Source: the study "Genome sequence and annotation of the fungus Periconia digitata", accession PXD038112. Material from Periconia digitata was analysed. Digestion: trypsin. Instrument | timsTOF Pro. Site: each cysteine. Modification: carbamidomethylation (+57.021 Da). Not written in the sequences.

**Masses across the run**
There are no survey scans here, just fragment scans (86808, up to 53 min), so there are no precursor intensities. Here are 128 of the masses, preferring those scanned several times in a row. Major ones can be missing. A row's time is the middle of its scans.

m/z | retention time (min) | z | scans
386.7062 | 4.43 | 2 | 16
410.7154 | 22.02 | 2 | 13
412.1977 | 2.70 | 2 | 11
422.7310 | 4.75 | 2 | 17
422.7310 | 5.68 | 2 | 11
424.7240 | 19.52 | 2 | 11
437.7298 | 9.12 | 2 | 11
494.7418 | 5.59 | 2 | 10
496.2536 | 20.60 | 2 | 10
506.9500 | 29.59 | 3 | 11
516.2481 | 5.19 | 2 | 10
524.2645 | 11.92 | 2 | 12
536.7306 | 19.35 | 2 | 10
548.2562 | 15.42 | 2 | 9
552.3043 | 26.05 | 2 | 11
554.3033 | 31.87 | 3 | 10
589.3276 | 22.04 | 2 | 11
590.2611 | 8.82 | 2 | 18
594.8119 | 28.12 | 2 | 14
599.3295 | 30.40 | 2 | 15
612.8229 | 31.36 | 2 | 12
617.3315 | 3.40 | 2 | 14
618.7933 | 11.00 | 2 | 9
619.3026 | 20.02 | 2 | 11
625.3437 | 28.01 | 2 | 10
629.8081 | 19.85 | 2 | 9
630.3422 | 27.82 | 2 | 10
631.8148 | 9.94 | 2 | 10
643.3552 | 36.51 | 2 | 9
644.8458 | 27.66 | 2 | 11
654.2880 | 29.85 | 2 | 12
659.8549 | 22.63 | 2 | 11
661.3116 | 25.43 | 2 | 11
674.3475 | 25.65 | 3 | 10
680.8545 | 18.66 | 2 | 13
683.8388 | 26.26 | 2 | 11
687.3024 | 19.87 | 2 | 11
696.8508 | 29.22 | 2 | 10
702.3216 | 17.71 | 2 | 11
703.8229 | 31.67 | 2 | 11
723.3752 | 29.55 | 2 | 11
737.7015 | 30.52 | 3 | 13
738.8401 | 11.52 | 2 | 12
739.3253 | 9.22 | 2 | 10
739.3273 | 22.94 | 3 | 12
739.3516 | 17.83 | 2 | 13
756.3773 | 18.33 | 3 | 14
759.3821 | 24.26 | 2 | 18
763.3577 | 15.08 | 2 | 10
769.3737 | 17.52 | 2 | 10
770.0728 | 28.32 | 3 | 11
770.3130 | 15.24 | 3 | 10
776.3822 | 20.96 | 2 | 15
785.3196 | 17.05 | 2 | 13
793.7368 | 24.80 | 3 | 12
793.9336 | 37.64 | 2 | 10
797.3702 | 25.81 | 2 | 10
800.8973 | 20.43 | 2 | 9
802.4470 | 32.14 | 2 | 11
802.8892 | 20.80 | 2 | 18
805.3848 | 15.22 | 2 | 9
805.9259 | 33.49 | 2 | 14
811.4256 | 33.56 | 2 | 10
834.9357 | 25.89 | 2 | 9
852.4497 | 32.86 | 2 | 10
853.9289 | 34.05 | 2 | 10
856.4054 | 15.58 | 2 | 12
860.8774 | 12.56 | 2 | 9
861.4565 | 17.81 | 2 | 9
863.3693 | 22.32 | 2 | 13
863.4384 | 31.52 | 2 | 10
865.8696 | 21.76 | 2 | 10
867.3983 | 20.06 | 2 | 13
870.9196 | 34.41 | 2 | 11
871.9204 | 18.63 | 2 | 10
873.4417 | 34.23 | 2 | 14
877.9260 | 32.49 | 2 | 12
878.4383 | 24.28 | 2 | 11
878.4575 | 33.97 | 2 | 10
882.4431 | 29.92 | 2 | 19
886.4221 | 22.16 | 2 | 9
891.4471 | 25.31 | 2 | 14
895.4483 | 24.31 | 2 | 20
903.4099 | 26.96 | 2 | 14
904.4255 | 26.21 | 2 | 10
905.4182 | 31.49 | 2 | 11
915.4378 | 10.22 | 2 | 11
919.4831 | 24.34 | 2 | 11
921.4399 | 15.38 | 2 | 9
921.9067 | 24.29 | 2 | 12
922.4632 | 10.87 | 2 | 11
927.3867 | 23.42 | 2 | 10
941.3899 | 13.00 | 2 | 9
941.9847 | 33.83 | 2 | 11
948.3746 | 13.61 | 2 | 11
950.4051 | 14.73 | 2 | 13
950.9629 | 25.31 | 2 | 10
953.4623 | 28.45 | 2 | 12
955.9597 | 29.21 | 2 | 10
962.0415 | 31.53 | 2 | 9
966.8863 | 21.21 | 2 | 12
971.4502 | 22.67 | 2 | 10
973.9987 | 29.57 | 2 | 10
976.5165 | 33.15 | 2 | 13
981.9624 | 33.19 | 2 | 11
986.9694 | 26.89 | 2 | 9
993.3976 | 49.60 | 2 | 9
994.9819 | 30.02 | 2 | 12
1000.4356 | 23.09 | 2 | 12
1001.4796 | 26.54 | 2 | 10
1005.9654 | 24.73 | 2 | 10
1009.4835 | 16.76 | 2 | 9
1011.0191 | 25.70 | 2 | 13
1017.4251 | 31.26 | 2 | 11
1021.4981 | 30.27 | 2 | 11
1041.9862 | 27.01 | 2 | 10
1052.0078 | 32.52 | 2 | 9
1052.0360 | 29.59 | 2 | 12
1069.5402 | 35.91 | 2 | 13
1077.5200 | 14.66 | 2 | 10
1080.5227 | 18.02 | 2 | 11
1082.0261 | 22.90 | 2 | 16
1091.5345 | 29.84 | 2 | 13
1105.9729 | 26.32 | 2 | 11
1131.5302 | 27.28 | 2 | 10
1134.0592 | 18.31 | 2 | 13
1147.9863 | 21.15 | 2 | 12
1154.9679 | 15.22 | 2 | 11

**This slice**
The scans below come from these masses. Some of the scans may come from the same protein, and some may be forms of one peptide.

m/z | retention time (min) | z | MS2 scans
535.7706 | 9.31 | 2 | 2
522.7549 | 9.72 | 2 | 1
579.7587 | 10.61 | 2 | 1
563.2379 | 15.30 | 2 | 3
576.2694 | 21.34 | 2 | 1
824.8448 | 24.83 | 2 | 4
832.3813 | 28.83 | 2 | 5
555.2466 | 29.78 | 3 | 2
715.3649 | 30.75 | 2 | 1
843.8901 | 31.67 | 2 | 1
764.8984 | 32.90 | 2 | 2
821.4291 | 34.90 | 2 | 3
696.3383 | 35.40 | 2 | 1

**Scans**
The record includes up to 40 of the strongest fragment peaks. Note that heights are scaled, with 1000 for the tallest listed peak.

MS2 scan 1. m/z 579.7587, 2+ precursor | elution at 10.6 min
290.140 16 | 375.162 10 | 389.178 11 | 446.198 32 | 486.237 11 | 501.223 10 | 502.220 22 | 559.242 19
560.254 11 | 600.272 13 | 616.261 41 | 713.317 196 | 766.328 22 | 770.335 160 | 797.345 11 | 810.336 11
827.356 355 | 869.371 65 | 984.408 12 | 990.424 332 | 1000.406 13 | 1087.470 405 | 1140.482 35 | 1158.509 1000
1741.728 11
Explained peaks:
290.140	y2
375.162	internal PYGG
389.178	b4
446.198	b5
502.220	y4
559.242	y5
600.272	b7
616.261	y6
713.317	y7
770.335	y8
810.336	y9-17
827.356	y9
869.371	b10
990.424	y10
1087.470	y11
1158.509	parent
Likeliest peptide: APYGGPGGPDDR, probability 99%
Protein: RRM domain-containing protein (PDIGIT_LOCUS13153, A0A9W4URW9)

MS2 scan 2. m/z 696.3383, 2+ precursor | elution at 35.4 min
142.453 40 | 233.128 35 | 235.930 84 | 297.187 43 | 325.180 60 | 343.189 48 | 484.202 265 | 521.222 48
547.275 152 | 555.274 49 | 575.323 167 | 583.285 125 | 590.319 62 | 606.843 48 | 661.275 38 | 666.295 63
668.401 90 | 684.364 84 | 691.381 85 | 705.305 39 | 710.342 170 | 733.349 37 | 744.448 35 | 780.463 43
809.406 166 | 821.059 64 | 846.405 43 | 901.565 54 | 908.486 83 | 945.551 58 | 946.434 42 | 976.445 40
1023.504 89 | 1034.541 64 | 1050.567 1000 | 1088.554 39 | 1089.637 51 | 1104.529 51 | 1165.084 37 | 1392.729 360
Explained peaks:
484.202	b5
547.275	y5
710.342	y6
809.406	y7
908.486	y8
1023.504	y9
Likeliest peptide: (pyro)-QSGLDVVYSEVGR, probability 90%
Protein: RRM domain-containing protein (PDIGIT_LOCUS13153, A0A9W4URW9)

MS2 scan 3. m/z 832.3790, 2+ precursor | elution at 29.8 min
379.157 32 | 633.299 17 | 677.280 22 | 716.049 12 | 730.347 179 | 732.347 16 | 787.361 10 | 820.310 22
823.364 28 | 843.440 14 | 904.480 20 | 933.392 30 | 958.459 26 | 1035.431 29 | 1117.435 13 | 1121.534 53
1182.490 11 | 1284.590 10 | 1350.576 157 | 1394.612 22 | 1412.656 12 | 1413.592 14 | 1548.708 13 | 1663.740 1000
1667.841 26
Explained peaks:
379.157	b3
633.299	y5
730.347	y6
820.310	b6
823.364	parent-17^2+
843.440	y7
933.392	b7
958.459	y8
1121.534	y9
1284.590	y10
1394.612	y11-18
1412.656	y11
Likeliest peptide: SYQYYDLPPMTER at M+1, probability 90%
Protein: NAD-dependent epimerase/dehydratase domain-containing protein (PDIGIT_LOCUS12182, A0A9W4URJ1)

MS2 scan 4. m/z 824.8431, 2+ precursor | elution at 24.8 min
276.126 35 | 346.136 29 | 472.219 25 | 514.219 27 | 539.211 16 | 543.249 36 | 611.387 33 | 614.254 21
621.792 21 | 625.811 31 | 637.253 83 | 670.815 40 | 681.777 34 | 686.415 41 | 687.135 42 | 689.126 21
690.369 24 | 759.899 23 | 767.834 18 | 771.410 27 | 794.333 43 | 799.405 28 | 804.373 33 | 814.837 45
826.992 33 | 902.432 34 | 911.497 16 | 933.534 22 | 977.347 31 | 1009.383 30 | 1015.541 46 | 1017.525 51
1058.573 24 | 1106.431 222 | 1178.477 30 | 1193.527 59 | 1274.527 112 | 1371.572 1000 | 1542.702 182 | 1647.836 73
Explained peaks:
472.219	b5
539.211	internal PYYD
543.249	b6
767.834	y12^2+
1009.383	y7
1106.431	y8
1178.477	b11-18
1274.527	y10
1371.572	y11
Likeliest peptide: GGYPPAPYYDDYDR, probability 90%
Protein: RRM domain-containing protein (PDIGIT_LOCUS13153, A0A9W4URW9)

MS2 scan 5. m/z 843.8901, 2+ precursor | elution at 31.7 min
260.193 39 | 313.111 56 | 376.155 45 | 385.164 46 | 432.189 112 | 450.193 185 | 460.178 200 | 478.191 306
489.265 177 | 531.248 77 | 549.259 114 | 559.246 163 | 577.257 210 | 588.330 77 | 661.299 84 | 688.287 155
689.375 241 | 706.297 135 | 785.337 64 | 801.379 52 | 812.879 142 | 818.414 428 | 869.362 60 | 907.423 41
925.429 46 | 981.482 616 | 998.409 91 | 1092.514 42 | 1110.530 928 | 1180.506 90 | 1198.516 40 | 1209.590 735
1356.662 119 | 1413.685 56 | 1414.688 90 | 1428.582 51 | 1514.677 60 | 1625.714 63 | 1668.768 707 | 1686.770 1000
Explained peaks:
260.193	y2
313.111	b4-18
450.193	a5
460.178	b5-18
478.191	b5
489.265	y4
549.259	a6
559.246	b6-18
577.257	b6
588.330	y5
688.287	b7-18
689.375	y6
706.297	b7
801.379	y7-17
818.414	y7
869.362	b8
981.482	y8
998.409	b9
1092.514	y9-18
1110.530	y9
1180.506	b11-18
1198.516	b11
1209.590	y10
1356.662	y11
1413.685	y12
1414.688	y12 iso1
1686.770	parent
Likeliest peptide: DGTGFVEYETVNDLK, probability 99%
Protein: RRM domain-containing protein (PDIGIT_LOCUS13153, A0A9W4URW9)

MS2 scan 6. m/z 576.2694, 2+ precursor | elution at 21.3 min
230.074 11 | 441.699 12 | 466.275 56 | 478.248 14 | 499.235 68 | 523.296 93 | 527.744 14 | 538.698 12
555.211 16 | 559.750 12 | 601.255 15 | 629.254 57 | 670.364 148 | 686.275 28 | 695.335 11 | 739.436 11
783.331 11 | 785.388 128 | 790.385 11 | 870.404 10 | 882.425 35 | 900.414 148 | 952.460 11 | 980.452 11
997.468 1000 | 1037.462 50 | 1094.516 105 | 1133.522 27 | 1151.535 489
Explained peaks:
466.275	y4
499.235	y9^2+
523.296	y5
601.255	a6
629.254	b6
670.364	y6
686.275	b7
783.331	b8
785.388	y7
900.414	y8
997.468	y9
1094.516	y10
1151.535	parent
Likeliest peptide: GPPDDFGPPRP, probability 99%
Protein: RRM domain-containing protein (PDIGIT_LOCUS13153, A0A9W4URW9)

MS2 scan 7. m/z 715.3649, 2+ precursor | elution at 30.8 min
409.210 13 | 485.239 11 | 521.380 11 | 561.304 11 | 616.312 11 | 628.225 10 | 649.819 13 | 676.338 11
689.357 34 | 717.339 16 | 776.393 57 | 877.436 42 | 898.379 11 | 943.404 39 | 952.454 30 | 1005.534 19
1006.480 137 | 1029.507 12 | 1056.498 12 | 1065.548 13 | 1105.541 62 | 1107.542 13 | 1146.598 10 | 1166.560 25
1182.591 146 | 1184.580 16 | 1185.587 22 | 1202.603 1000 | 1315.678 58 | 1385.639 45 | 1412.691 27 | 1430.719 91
Explained peaks:
689.357	y5
776.393	y6
877.436	y7
1006.480	y8
1105.541	y9
1184.580	y10-18
1185.587	y10-17
1202.603	y10
1315.678	y11
Likeliest peptide: NLPVETSWQDLK, probability 99%
Protein: RRM domain-containing protein (PDIGIT_LOCUS13153, A0A9W4URW9)

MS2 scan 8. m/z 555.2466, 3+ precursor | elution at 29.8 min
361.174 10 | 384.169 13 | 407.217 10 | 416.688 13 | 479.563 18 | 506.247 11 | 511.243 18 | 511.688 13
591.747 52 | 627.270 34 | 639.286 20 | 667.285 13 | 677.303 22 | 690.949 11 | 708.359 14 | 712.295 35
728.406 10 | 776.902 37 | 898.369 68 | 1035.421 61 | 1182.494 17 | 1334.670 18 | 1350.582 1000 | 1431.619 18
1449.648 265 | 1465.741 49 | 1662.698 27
Explained peaks:
361.174	y3
591.747	y10^2+
627.270	y11^2+
639.286	y5
667.285	y12-17^2+
898.369	y8
1035.421	y9
1182.494	y10
1350.582	y12
1431.619	y13-18
1449.648	y13
Likeliest peptide: DVVPAFHGSDFMGER, probability 99%
Protein: RRM domain-containing protein (PDIGIT_LOCUS13153, A0A9W4URW9)

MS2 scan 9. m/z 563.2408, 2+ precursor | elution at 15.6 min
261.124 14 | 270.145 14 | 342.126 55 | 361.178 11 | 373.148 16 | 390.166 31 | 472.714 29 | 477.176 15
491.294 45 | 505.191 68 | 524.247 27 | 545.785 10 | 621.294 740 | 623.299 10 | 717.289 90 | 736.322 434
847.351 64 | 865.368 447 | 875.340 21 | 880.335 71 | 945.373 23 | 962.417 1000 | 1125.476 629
Explained peaks:
261.124	b2
342.126	internal PED
361.178	y3
390.166	b3
472.714	y8-18^2+
505.191	b4
524.247	y4
621.294	y5
736.322	y6
847.351	y7-18
865.368	y7
880.335	b7
962.417	y8
1125.476	parent
Likeliest peptide: YPEDPYDAR, probability 99%
Protein: RRM domain-containing protein (PDIGIT_LOCUS13153, A0A9W4URW9)

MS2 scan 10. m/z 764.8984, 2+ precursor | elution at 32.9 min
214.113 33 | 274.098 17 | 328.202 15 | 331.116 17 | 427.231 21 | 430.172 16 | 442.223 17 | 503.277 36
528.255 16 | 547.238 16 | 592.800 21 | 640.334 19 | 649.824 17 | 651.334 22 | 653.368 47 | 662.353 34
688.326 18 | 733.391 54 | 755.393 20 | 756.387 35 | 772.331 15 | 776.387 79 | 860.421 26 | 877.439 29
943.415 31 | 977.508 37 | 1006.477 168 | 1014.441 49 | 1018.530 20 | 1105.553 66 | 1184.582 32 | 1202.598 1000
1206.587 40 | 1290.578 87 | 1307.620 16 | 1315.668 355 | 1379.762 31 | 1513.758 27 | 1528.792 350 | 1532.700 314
Compared with scan 7, this peptide measures about 99.07 Da heavier. Recurring here: that scan's y6, y7, y8, y9, y10 and y11.
Explained peaks:
214.113	b2
430.172	internal WQD
503.277	y4
592.800	y10-18^2+
649.824	y11-17^2+
756.387	parent-17^2+
776.387	y6
860.421	y7-17
877.439	y7
1006.477	y8
1105.553	y9
1184.582	y10-18
1202.598	y10
1315.668	y11
1528.792	parent
Likeliest peptide: VNLPVETSWQDLK, probability 99%
Protein: RRM domain-containing protein (PDIGIT_LOCUS13153, A0A9W4URW9)

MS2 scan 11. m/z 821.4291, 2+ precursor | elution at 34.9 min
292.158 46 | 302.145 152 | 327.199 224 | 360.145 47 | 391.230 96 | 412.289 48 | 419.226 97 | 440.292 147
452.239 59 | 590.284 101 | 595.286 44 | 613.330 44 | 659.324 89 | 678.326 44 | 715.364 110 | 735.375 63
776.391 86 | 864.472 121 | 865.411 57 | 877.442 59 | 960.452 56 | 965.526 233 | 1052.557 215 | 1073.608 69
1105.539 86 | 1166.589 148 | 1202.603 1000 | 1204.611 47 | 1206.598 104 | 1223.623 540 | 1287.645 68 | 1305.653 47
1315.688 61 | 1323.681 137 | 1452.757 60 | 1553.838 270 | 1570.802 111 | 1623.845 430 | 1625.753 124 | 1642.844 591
Relative to scan 10, the neutral mass is about 113.06 Da heavier. Recurring here: scan 10's y6, y7, y9, y10 and y11.
Explained peaks:
327.199	b3
412.289	a4
440.292	b4
715.364	y12^2+
776.391	y6
877.442	y7
1105.539	y9
1202.603	y10
1315.688	y11
Likeliest peptide: IVNLPVETSWQDLK, probability 90%
Protein: RRM domain-containing protein (PDIGIT_LOCUS13153, A0A9W4URW9)

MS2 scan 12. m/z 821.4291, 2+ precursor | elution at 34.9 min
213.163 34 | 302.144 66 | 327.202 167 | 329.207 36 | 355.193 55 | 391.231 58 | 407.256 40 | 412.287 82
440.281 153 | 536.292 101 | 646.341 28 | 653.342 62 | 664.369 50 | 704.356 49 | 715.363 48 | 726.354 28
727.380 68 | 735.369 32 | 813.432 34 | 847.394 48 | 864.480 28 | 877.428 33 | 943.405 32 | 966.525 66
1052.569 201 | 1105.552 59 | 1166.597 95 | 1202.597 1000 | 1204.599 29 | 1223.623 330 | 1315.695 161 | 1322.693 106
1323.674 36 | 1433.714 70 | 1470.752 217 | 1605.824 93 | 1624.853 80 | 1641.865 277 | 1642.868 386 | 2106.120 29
Same precursor as scan 11 and at about the same time. Shared peaks include that scan's b3, b4, y7, y9, y10, y11 and y12^2+.
Explained peaks:
213.163	b2
327.202	b3
412.287	a4
440.281	b4
715.363	y12^2+
877.428	y7
1105.552	y9
1202.597	y10
1315.695	y11
Likeliest peptide: IVNLPVETSWQDLK, probability 90%
Protein: RRM domain-containing protein (PDIGIT_LOCUS13153, A0A9W4URW9)

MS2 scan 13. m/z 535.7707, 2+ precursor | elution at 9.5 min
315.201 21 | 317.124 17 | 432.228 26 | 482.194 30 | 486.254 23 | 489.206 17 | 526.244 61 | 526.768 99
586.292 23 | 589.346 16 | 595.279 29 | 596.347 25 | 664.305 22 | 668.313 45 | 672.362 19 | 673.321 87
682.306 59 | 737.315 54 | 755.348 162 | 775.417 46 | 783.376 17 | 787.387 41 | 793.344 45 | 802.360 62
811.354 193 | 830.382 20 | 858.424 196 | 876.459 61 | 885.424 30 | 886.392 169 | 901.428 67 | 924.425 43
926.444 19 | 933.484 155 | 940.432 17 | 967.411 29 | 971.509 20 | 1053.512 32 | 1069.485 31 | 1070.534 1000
Explained peaks:
482.194	b5
526.768	parent-18^2+
589.346	y5
595.279	b6
664.305	b7-18
682.306	b7
775.417	y7
793.344	b8-18
811.354	b8
876.459	y8
924.425	b9
933.484	y9
1070.534	parent
Likeliest peptide: HGTGEISEIK, probability 99%
Protein: RRM domain-containing protein (PDIGIT_LOCUS13153, A0A9W4URW9)

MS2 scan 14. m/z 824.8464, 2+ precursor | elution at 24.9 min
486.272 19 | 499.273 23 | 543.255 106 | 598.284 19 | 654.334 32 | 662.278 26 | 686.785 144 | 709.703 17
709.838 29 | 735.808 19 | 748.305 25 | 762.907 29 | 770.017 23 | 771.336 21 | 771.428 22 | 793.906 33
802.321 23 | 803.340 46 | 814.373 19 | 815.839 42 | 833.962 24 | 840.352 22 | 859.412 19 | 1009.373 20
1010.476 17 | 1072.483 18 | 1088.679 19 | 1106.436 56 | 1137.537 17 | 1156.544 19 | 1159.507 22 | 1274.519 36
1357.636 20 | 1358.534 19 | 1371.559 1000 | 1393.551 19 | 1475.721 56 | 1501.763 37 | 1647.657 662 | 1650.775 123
Same precursor as scan 4 and at about the same time. Recurring here: scan 4's b6, y7, y8, y10 and y11.
Explained peaks:
543.255	b6
815.839	parent-18^2+
1009.373	y7
1106.436	y8
1274.519	y10
1371.559	y11
Likeliest peptide: GGYPPAPYYDDYDR, probability 90%
Protein: RRM domain-containing protein (PDIGIT_LOCUS13153, A0A9W4URW9)

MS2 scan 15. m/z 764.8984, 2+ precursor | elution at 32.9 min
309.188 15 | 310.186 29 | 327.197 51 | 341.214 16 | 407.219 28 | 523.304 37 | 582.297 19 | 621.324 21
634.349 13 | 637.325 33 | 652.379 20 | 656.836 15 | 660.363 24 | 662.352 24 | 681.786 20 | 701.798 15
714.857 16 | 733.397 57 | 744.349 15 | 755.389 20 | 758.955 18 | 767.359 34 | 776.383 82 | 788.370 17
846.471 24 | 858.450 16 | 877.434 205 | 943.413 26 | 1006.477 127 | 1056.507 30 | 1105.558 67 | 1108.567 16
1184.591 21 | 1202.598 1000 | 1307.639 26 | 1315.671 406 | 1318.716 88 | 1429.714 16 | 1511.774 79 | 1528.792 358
Same precursor as scan 10 and at about the same time. The peaks in common include scan 10's y6, y7, y8, y9, y10 and y11.
Explained peaks:
309.188	b3-18
327.197	b3
407.219	b4-17
634.349	b6-18
652.379	b6
776.383	y6
877.434	y7
1006.477	y8
1105.558	y9
1184.591	y10-18
1202.598	y10
1315.671	y11
1429.714	y12
1528.792	parent
Likeliest peptide: VNLPVETSWQDLK, probability 99%
Protein: RRM domain-containing protein (PDIGIT_LOCUS13153, A0A9W4URW9)

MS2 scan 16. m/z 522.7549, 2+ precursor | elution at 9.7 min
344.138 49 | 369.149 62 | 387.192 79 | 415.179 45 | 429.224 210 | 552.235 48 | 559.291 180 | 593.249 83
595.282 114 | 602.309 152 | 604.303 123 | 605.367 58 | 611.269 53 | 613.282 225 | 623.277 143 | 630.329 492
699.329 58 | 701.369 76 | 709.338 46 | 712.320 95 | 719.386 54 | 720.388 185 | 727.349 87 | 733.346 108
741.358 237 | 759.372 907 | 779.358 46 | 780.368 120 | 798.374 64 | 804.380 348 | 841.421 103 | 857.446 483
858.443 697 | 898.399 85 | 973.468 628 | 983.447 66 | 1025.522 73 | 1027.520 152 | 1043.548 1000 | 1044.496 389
Explained peaks:
415.179	b4
559.291	y4
595.282	a6
623.277	b6
630.329	y5
741.358	y6-18
759.372	y6
841.421	y7-17
858.443	y7
898.399	b8
973.468	y8
1044.496	parent
Likeliest peptide: ADVEAHFQK, probability 99%
Protein: RRM domain-containing protein (PDIGIT_LOCUS13153, A0A9W4URW9)

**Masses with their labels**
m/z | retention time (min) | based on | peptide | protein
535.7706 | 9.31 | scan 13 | HGTGEISEIK | RRM domain-containing protein (A0A9W4URW9)
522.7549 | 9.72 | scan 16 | ADVEAHFQK | RRM domain-containing protein (A0A9W4URW9)
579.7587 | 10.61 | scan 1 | APYGGPGGPDDR | RRM domain-containing protein (A0A9W4URW9)
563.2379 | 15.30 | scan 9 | YPEDPYDAR | RRM domain-containing protein (A0A9W4URW9)
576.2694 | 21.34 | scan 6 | GPPDDFGPPRP | RRM domain-containing protein (A0A9W4URW9)
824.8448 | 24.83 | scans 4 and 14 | GGYPPAPYYDDYDR | RRM domain-containing protein (A0A9W4URW9)
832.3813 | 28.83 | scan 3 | SYQYYDLPPMTER at M+1 | NAD-dependent epimerase/dehydratase domain-containing protein (A0A9W4URJ1)
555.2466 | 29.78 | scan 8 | DVVPAFHGSDFMGER | RRM domain-containing protein (A0A9W4URW9)
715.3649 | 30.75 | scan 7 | NLPVETSWQDLK | RRM domain-containing protein (A0A9W4URW9)
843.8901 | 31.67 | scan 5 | DGTGFVEYETVNDLK | RRM domain-containing protein (A0A9W4URW9)
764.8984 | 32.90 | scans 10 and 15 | VNLPVETSWQDLK | RRM domain-containing protein (A0A9W4URW9)
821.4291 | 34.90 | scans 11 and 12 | IVNLPVETSWQDLK | RRM domain-containing protein (A0A9W4URW9)
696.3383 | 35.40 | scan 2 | (pyro)-QSGLDVVYSEVGR | RRM domain-containing protein (A0A9W4URW9)

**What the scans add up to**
- Scans 1, 2, 4, 5, 6, 7, 8, 9, 10, 11, 12, 13, 14, 15 and 16: 12 peptides of RRM domain-containing protein (PDIGIT_LOCUS13153, A0A9W4URW9). These scans cover residues 48-66, 84-98, 132-145, 150-162, 165-179, 214-225, 240-253, 296-306 and 308-316 of its 367 residues.